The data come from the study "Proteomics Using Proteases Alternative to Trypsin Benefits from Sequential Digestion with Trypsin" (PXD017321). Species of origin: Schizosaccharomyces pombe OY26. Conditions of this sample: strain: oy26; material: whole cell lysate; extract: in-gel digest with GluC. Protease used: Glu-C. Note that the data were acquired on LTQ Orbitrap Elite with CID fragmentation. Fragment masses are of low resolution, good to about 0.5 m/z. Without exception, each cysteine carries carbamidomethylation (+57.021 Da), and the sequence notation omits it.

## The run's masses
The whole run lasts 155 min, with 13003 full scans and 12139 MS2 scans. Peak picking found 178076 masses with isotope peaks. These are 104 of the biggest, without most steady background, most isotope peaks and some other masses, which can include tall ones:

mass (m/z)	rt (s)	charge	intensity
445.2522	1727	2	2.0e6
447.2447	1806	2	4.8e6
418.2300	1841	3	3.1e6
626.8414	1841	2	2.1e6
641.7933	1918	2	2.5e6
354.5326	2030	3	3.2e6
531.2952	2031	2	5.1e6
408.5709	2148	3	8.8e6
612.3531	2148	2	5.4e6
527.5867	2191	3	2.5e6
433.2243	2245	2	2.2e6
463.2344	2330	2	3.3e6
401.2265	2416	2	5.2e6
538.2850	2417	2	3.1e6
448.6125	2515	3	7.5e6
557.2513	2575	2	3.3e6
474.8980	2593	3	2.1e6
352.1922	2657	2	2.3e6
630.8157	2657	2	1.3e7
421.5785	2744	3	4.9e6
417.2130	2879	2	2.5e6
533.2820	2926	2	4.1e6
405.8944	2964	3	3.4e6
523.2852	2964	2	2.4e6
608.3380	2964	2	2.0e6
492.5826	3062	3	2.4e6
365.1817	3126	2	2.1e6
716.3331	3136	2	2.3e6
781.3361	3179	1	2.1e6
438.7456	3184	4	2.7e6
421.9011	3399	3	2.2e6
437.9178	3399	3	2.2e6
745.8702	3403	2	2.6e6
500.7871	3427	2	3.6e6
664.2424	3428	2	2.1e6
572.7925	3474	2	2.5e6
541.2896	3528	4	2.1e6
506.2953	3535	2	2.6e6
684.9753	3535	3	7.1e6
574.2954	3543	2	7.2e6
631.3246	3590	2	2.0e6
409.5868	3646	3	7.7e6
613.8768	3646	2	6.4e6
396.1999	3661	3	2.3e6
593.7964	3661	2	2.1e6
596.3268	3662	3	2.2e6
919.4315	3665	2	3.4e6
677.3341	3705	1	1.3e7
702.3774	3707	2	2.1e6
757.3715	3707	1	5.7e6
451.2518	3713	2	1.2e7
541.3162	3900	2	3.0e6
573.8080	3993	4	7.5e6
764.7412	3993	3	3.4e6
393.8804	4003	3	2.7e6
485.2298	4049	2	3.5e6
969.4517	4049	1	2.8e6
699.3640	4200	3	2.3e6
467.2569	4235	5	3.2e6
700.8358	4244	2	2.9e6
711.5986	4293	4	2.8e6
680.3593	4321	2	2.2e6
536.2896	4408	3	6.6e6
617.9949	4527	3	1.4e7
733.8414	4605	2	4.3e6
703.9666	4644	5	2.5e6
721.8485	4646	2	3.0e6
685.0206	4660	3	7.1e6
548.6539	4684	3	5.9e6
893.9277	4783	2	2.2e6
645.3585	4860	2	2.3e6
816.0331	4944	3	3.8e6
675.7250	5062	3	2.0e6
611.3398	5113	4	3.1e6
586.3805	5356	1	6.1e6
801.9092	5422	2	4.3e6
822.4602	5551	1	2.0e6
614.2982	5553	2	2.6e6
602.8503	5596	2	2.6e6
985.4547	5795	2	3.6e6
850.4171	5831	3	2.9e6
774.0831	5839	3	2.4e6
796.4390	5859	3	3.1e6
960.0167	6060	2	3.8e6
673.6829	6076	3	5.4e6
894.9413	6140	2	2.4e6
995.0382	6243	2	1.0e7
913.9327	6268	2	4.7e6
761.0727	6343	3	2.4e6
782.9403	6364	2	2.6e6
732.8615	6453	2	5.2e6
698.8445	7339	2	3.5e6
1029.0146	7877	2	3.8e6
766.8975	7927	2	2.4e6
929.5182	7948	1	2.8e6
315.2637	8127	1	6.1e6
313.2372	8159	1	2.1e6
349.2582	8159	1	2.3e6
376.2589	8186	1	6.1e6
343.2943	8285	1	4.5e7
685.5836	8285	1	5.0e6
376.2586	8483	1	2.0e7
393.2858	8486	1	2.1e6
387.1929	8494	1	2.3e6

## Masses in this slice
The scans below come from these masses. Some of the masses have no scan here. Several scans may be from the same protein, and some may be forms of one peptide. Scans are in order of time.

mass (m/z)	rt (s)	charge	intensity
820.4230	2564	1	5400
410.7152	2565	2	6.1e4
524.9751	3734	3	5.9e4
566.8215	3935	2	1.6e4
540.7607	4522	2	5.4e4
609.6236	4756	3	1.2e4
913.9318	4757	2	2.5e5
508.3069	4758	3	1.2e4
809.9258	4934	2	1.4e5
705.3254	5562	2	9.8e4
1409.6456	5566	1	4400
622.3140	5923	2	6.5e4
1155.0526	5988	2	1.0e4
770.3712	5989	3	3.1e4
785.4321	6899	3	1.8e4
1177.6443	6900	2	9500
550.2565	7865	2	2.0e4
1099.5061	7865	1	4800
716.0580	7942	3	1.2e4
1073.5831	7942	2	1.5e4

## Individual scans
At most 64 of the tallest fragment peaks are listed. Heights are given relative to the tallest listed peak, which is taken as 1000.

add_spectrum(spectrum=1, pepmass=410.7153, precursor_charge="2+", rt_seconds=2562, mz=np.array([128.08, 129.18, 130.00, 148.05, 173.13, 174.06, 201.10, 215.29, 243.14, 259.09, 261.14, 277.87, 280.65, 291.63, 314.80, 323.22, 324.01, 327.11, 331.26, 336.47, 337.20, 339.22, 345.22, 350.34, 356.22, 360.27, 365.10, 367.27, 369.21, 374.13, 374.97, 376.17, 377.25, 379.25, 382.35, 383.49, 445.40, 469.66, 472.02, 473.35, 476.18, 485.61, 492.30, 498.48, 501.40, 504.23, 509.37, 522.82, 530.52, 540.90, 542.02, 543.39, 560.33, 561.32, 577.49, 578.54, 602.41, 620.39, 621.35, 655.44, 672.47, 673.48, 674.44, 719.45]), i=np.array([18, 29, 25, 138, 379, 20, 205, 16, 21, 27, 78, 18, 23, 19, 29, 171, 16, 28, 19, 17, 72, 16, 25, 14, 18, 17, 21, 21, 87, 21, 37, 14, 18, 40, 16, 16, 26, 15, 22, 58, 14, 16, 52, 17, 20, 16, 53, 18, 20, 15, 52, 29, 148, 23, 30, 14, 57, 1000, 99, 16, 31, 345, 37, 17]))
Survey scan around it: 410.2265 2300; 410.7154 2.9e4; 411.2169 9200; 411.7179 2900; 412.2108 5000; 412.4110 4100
Identified fragments: 148.05 y1 | 173.13 a2 | 201.10 b2 | 243.14 y2-18 | 261.14 y2 | 492.30 y4 | 543.39 b5-17 | 560.33 b5 | 561.32 b5 M+1 | 602.41 y5-18 | 620.39 y5 | 621.35 y5 M+1 | 673.48 b6 | 674.44 b6 M+1
ID: TVKACLE (very high, 99%)

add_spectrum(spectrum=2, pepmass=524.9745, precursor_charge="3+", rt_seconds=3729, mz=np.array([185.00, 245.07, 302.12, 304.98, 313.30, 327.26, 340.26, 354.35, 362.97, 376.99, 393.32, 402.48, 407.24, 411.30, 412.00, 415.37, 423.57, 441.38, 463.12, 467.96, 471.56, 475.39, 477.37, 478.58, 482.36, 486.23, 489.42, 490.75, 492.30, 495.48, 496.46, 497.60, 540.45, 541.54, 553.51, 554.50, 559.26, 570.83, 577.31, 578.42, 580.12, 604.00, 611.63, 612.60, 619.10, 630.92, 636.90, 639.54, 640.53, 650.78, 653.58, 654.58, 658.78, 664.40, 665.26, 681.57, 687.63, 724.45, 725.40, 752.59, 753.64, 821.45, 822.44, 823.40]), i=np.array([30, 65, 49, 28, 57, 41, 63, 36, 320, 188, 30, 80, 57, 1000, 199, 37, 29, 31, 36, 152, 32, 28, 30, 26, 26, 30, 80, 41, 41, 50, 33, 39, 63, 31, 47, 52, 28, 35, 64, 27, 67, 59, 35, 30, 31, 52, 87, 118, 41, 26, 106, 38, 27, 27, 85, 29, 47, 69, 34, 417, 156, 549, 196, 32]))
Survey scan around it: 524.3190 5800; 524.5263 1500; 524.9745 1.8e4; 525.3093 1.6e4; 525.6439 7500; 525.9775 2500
Identified fragments: 245.07 y2 | 302.12 y3 | 362.97 y7^2 | 376.99 b7^2 | 402.48 y8-18^2 | 411.30 y8^2 | 415.37 y4 | 441.38 b4 | 467.96 y9^2 | 540.45 b5 | 541.54 b5 M+1 | 636.90 b12^2 | 639.54 b6 | 640.53 b6 M+1 | 665.26 b13^2 | 724.45 y7 | 725.40 y7 M+1 | 752.59 b7 | 753.64 b7 M+1 | 821.45 y8 | 822.44 y8 M+1
ID: AKKIVVLPGDHIGPE (very high, 99%)

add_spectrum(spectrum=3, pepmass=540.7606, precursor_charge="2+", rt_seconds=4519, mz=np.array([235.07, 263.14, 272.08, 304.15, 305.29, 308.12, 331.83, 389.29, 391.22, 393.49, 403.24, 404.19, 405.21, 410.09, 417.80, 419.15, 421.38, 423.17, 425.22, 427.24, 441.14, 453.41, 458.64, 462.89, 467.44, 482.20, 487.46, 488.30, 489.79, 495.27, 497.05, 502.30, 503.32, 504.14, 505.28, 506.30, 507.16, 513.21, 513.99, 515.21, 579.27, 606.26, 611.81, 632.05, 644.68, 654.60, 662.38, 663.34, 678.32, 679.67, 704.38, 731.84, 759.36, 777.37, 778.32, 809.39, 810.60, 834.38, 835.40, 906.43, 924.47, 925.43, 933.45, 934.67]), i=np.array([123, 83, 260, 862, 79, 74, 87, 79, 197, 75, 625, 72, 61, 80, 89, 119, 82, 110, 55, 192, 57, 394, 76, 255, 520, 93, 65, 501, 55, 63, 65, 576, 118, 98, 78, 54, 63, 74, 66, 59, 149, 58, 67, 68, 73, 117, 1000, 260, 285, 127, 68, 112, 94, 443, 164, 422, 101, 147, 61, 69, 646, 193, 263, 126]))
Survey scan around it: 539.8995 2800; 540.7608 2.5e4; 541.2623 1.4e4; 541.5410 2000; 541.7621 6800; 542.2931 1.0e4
Identified fragments: 272.08 b3 | 304.15 y2 | 331.83 y5^2 | 391.22 a4 | 403.24 y3 | 404.19 y3 M+1 | 419.15 b4 | 462.89 y7^2 | 467.44 b8^2 | 502.30 y4 | 503.32 y4 M+1 | 579.27 b5 | 662.38 y5 | 663.34 y5 M+1 | 678.32 b6 | 759.36 b7-18 | 777.37 b7 | 778.32 b7 M+1 | 809.39 y6 | 906.43 y7-18 | 924.47 y7 | 925.43 y7 M+1 | 933.45 b8
ID: GVDFCVVRE (very high, 99%)

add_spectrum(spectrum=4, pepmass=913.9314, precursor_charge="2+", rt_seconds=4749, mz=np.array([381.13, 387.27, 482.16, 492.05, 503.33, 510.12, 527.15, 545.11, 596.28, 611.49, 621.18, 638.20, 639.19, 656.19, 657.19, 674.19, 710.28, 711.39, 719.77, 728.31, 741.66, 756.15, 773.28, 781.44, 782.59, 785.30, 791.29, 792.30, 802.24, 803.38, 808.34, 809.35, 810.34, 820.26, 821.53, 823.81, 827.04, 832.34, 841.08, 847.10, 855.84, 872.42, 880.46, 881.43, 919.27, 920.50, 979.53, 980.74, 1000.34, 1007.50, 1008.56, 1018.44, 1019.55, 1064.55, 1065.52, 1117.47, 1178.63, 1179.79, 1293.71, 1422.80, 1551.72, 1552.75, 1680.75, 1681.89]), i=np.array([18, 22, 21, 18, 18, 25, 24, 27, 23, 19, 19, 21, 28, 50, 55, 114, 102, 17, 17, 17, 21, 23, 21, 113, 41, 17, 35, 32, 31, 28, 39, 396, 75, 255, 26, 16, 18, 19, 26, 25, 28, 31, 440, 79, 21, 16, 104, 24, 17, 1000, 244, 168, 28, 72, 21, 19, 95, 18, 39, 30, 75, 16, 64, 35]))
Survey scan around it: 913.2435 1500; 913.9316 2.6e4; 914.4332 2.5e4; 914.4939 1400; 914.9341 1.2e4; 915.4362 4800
Identified fragments: 387.27 y3-18 | 596.28 b4 | 710.28 b5 | 711.39 b5 M+1 | 781.44 a6 | 791.29 b6-18 | 802.24 y7-18 | 809.35 b6 | 810.34 b6 M+1 | 820.26 y7 | 880.46 a7 | 919.27 y8 | 979.53 a8 | 1000.34 y9-18 | 1007.50 b8 | 1008.56 b8 M+1 | 1018.44 y9 | 1019.55 y9 M+1 | 1064.55 b9 | 1065.52 b9 M+1 | 1178.63 b10 | 1179.79 b10 M+1 | 1293.71 b11 | 1422.80 b12 | 1551.72 b13 | 1552.75 b13 M+1 | 1680.75 b14 | 1681.89 b14 M+1
ID: LRYYNVVVGNDEEEQ (very high, 99%)

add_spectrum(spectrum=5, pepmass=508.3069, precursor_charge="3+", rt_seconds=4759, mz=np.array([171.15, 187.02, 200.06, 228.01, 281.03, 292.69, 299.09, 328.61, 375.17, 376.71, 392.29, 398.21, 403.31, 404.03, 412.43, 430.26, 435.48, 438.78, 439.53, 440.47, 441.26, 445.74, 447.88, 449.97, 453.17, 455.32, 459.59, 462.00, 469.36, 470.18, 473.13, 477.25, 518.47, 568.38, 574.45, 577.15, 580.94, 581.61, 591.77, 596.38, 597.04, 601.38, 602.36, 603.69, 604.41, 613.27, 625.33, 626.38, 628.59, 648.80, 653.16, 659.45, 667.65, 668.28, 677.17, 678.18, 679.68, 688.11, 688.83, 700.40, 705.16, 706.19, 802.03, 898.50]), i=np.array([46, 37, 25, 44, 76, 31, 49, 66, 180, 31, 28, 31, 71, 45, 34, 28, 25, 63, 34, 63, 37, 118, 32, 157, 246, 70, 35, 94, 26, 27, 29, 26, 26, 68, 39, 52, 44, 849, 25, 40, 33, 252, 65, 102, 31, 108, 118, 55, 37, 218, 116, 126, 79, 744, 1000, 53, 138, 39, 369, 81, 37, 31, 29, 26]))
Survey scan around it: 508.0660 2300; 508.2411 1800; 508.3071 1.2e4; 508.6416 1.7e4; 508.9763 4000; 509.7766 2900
Identified fragments: 171.15 b2 | 299.09 b3 | 449.97 y8^2 | 455.32 b4 | 462.00 b9^2 | 518.47 b10^2 | 568.38 b5 | 596.38 b11^2 | 601.38 y5 | 602.36 y5 M+1 | 613.27 y11^2 | 625.33 b6 | 626.38 b6 M+1 | 653.16 b12^2 | 677.17 y12^2 | 679.68 b13-18^2 | 688.83 b13^2 | 700.40 y6 | 898.50 y8
ID: GIQRLGPTVIRLAE (very high, 99%)

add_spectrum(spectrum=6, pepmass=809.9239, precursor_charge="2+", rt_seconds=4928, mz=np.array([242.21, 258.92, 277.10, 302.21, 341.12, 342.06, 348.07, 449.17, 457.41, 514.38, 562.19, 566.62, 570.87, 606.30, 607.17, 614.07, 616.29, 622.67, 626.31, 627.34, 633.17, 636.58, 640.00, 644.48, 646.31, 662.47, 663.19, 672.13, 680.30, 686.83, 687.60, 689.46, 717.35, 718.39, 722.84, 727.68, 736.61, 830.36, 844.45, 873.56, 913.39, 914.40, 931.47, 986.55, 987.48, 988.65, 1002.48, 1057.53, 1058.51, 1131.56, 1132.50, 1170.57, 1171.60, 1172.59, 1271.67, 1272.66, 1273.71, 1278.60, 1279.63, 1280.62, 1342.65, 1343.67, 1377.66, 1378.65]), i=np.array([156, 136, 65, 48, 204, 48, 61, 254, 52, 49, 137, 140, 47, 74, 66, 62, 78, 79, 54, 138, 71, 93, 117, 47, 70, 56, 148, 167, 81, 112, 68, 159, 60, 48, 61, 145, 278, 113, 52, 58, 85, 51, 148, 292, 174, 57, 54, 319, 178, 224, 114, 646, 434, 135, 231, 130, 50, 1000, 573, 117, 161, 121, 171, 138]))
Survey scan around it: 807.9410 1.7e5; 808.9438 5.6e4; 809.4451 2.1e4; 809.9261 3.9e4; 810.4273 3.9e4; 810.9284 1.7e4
Identified fragments: 242.21 b2 | 277.10 y2 | 341.12 b3 | 348.07 y3 | 449.17 y4 | 562.19 y5 | 616.29 y6-17 | 633.17 y6 | 640.00 y12^2 | 680.30 y13-18^2 | 689.46 y13^2 | 736.61 b14^2 | 844.45 b7 | 913.39 y9-18 | 931.47 y9 | 986.55 b9 | 987.48 b9 M+1 | 1057.53 b10 | 1058.51 b10 M+1 | 1170.57 b11 | 1171.60 b11 M+1 | 1271.67 b12 | 1272.66 b12 M+1 | 1278.60 y12 | 1279.63 y12 M+1 | 1342.65 b13 | 1343.67 b13 M+1 | 1377.66 y13 | 1378.65 y13 M+1
ID: IQVPSYRAAALTAEE (very high, 99%)

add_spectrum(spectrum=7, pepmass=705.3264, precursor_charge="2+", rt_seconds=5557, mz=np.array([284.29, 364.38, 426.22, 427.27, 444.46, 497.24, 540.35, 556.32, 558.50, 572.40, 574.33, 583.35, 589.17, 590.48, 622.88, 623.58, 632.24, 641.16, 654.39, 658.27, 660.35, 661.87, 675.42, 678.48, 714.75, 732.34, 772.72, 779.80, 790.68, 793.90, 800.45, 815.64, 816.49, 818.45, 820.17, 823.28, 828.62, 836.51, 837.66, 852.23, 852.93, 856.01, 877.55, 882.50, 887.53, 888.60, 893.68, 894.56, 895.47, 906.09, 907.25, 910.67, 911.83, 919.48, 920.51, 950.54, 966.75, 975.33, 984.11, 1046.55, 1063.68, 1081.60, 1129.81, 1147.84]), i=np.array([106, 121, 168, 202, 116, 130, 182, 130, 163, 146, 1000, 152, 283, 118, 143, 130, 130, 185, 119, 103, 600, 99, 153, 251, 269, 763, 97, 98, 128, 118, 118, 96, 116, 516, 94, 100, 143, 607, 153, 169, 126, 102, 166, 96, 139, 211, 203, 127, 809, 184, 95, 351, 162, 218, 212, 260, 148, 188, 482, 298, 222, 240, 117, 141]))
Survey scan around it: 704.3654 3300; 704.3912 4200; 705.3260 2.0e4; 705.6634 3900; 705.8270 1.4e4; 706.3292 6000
Identified fragments: 364.38 y3 | 426.22 b5-18 | 444.46 b5 | 497.24 b6-18 | 556.32 y5-18 | 574.33 y5 | 660.35 b7-18 | 675.42 y6 | 678.48 b7 | 732.34 y7 | 818.45 b9-18 | 836.51 b9 | 837.66 b9 M+1 | 895.47 y8 | 1046.55 b11 | 1081.60 y10
ID: GASIDAYGTPLTDE (very high, 99%)

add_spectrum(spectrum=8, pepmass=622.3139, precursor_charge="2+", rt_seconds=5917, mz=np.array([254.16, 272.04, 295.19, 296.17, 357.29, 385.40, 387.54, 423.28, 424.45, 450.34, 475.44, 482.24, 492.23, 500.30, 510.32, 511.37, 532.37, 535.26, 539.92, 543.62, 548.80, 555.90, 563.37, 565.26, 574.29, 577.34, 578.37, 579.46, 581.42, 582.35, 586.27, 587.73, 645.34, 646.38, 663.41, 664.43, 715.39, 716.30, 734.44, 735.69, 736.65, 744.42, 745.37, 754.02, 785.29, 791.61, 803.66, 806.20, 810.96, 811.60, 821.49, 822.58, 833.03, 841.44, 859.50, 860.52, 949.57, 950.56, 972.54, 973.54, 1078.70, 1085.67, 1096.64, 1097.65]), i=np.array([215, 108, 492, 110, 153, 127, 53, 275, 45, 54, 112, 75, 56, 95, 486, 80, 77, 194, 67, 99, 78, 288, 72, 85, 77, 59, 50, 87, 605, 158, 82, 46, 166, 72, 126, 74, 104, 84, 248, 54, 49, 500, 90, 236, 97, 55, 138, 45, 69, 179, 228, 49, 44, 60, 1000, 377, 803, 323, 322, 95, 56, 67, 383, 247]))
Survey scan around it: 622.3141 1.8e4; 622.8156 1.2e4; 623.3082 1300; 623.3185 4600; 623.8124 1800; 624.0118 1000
Identified fragments: 254.16 b3-18 | 295.19 y2 | 357.29 a4 | 385.40 b4 | 423.28 y3 | 424.45 y3 M+1 | 475.44 b9^2 | 482.24 b5-18 | 492.23 y4-18 | 500.30 b5 | 510.32 y4 | 511.37 y4 M+1 | 543.62 y9^2 | 563.37 y5-18 | 581.42 y5 | 582.35 y5 M+1 | 645.34 b6-18 | 663.41 b6 | 734.44 b7 | 744.42 y6 | 745.37 y6 M+1 | 821.49 b8 | 822.58 b8 M+1 | 841.44 y7-18 | 859.50 y7 | 860.52 y7 M+1 | 949.57 b9 | 950.56 b9 M+1 | 972.54 y8 | 973.54 y8 M+1 | 1078.70 b10-18 | 1085.67 y9 | 1096.64 b10 | 1097.65 b10 M+1
ID: ASLIDYASKFE (very high, 99%)

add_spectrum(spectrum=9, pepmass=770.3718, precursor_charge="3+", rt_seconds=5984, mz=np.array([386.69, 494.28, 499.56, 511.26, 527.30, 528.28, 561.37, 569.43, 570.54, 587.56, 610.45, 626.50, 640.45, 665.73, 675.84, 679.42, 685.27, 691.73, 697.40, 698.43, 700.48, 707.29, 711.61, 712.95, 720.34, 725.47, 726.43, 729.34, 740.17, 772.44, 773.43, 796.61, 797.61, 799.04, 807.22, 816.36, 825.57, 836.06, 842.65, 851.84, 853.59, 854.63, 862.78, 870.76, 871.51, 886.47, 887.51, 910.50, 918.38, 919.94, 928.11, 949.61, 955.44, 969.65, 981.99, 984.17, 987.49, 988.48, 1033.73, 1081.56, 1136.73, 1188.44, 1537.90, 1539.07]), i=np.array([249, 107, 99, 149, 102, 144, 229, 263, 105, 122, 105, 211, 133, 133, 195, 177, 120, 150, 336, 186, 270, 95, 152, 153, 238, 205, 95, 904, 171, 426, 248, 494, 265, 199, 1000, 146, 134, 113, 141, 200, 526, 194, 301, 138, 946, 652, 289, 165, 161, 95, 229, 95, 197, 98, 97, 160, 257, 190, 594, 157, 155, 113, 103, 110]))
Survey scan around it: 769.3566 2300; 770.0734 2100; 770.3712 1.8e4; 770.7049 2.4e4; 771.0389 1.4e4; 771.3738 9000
Identified fragments: 494.28 y8^2 | 561.37 y4 | 569.43 b6 | 570.54 b6 M+1 | 587.56 y9^2 | 626.50 b7 | 679.42 b8-18 | 697.40 b8 | 698.43 b8 M+1 | 700.48 y11^2 | 772.44 y6 | 773.43 y6 M+1 | 796.61 b9 | 797.61 b9 M+1 | 807.22 y14^2 | 825.57 a10 | 842.65 y15^2 | 853.59 b10 | 854.63 b10 M+1 | 886.47 y7 | 887.51 y7 M+1 | 910.50 b11 | 984.17 y18^2 | 987.49 y8 | 988.48 y8 M+1 | 1033.73 y19^2 | 1081.56 b21^2 | 1136.73 b13 | 1537.90 b16 | 1539.07 b16 M+1
ID: ADGVLLGAVGGPEWTNPNCRPE (very high, 99%)

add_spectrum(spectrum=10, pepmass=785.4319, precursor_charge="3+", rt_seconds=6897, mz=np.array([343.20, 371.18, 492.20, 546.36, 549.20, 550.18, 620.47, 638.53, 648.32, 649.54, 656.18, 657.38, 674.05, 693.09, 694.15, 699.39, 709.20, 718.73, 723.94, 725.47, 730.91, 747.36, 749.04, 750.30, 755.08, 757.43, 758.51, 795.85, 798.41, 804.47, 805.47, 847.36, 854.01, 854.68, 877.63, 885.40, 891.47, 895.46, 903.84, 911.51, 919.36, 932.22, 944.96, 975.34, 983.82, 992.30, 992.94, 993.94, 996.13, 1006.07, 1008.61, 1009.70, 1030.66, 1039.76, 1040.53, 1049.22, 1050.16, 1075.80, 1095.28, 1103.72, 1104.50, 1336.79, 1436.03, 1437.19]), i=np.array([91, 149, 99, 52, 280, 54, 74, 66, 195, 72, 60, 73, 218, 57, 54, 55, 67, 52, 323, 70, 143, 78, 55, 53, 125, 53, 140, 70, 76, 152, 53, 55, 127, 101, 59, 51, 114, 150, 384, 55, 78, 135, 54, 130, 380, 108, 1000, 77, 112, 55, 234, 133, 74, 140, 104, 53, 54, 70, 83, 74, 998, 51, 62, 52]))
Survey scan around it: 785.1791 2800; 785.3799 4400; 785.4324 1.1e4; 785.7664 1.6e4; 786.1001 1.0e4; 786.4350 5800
Identified fragments: 343.20 a4 | 371.18 b4 | 492.20 y4 | 546.36 y11^2 | 549.20 y5 | 550.18 y5 M+1 | 648.32 y6 | 674.05 y14^2 | 725.47 b8 | 747.36 y7 | 804.47 y8 or b18^2 | 854.01 b19^2 | 877.63 b10-18 | 891.47 y9 | 895.46 b10 | 903.84 b20^2 | 932.22 b21^2 | 983.82 y21-18^2 | 992.94 y21^2 | 996.13 b22^2 | 1008.61 b11 | 1009.70 b11 M+1 | 1030.66 b23-18^2 | 1039.76 b23^2 | 1049.22 y22^2 | 1095.28 b24-18^2 | 1104.50 b24^2
ID: ASVIPGSLGLLPSASLSGVVGKSEE (very high, 99%)

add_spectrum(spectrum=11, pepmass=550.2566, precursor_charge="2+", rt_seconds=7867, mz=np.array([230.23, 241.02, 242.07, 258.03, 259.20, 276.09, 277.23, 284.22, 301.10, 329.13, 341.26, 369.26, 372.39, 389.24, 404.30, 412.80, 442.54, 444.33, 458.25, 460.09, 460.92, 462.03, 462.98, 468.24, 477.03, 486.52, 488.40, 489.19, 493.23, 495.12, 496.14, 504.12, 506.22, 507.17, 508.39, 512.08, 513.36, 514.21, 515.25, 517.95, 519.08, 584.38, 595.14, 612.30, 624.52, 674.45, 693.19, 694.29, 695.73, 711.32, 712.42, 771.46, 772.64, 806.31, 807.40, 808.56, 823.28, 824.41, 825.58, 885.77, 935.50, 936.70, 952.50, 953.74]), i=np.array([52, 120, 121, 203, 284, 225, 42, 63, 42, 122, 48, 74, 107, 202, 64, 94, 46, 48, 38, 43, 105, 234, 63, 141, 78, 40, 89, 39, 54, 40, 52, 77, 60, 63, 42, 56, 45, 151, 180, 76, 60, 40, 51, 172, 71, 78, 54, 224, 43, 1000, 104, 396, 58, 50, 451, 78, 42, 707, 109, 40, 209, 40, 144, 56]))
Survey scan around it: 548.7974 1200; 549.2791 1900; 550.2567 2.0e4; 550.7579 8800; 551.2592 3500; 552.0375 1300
Identified fragments: 259.20 y2-17 | 276.09 y2 | 301.10 a3 | 329.13 b3 | 389.24 y3 | 488.40 y4 | 612.30 b5 | 674.45 y5 | 694.29 b6-17 | 711.32 b6 | 712.42 b6 M+1 | 771.46 y6 | 772.64 y6 M+1 | 807.40 b7-17 | 808.56 b7-17 M+1 | 824.41 b7 | 825.58 b7 M+1 | 935.50 b8-17 | 952.50 b8
ID: [Acetyl]-GDNPWVLQE (very high, 99%)

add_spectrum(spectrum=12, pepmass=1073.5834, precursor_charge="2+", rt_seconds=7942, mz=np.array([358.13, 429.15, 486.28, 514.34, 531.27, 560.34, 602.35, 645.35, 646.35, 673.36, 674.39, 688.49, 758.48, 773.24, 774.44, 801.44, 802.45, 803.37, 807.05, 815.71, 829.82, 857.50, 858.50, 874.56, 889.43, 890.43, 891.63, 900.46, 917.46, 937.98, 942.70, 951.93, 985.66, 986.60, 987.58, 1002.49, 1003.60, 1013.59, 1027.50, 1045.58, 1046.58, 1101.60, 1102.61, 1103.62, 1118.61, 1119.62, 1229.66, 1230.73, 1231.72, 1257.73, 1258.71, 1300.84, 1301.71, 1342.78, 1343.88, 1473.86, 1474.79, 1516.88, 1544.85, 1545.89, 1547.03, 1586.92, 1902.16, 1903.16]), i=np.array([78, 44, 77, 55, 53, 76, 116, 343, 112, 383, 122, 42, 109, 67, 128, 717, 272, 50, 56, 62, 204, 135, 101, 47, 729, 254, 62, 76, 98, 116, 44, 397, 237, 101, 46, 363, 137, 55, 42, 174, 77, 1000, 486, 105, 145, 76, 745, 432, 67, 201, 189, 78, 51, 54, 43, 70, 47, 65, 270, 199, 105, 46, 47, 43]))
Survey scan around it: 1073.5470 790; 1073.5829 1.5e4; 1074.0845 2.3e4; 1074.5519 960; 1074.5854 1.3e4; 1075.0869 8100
Identified fragments: 486.28 a4 | 514.34 b4 | 602.35 y5 | 673.36 y6 | 674.39 y6 M+1 | 774.44 b6 | 889.43 b7 | 890.43 b7 M+1 | 900.46 y8-17 | 917.46 y8 | 951.93 y16^2 or b16^2 | 1002.49 b8 | 1003.60 b8 M+1 | 1027.50 y9-18 | 1045.58 y9 | 1046.58 y9 M+1 | 1101.60 b9 | 1102.61 b9 M+1 | 1229.66 b10 | 1230.73 b10 M+1 | 1257.73 y11 | 1258.71 y11 M+1 | 1473.86 b12 | 1474.79 b12 M+1 | 1516.88 a13 | 1544.85 b13 | 1545.89 b13 M+1
ID: [Acetyl]-SDLRFLDLVKPFAPFLPE (very high, 99%)

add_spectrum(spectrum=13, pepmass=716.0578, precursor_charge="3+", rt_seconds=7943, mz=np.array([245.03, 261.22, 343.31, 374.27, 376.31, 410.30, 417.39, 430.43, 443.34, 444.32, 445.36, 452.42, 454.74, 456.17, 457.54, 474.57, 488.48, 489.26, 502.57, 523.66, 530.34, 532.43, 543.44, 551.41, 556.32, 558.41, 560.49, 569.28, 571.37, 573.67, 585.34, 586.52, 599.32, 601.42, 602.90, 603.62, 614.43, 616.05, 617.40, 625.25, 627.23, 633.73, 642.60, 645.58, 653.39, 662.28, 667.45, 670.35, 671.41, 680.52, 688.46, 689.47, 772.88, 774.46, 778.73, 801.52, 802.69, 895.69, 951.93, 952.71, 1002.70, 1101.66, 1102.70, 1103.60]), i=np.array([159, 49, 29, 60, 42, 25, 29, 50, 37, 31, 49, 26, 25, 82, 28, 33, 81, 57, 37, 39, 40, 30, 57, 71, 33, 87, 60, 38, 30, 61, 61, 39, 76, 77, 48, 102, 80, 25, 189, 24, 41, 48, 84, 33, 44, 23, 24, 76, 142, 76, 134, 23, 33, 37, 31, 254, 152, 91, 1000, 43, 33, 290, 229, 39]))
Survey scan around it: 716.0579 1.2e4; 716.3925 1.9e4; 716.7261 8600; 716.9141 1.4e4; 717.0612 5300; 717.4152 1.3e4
Identified fragments: 245.03 y2 or b2 | 551.41 b9^2 | 772.88 b13^2 | 774.46 b6 | 951.93 y16^2 or b16^2 | 1101.66 b9 | 1102.70 b9 M+1
ID: [Acetyl]-SDLRFLDLVKPFAPFLPE (high, 90%)

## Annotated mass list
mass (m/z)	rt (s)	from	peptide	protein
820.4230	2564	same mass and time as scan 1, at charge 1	TVKACLE	leu1
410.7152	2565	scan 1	TVKACLE	leu1
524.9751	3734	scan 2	AKKIVVLPGDHIGPE	leu1
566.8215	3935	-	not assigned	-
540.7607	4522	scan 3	GVDFCVVRE	leu1
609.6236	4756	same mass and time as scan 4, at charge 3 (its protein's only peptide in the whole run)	LRYYNVVVGNDEEEQ	rpl22 (rests on one peptide)
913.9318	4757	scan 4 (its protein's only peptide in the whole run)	LRYYNVVVGNDEEEQ	rpl22 (rests on one peptide)
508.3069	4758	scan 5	GIQRLGPTVIRLAE	his2
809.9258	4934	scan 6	IQVPSYRAAALTAEE	his2
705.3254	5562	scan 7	GASIDAYGTPLTDE	leu1
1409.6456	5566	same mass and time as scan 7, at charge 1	GASIDAYGTPLTDE	leu1
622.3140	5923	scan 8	ASLIDYASKFE	his2
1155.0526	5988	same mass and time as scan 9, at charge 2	ADGVLLGAVGGPEWTNPNCRPE	leu1
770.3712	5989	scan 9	ADGVLLGAVGGPEWTNPNCRPE	leu1
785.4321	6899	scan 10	ASVIPGSLGLLPSASLSGVVGKSEE	leu1
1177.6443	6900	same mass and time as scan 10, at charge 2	ASVIPGSLGLLPSASLSGVVGKSEE	leu1
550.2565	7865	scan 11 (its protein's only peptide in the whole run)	[Acetyl]-GDNPWVLQE	kap104 (rests on one peptide)
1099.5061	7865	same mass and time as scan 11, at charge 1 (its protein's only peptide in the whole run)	[Acetyl]-GDNPWVLQE	kap104 (rests on one peptide)
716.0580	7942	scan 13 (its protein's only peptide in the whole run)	[Acetyl]-SDLRFLDLVKPFAPFLPE	sec61 (rests on one peptide)
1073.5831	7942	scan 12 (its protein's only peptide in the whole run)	[Acetyl]-SDLRFLDLVKPFAPFLPE	sec61 (rests on one peptide)

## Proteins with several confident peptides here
- Scans 1, 2, 3, 7, 9 and 10: 6 peptides of 3-isopropylmalate dehydrogenase (leu1, P18869). These scans cover residues 3-17, 47-89, 128-136 and 255-279 of its 371 residues.
- Scans 5, 6 and 8: 3 peptides of Histidinol dehydrogenase (his2, Q9P777). These scans cover residues 6-20, 52-62 and 408-421 of its 439 residues.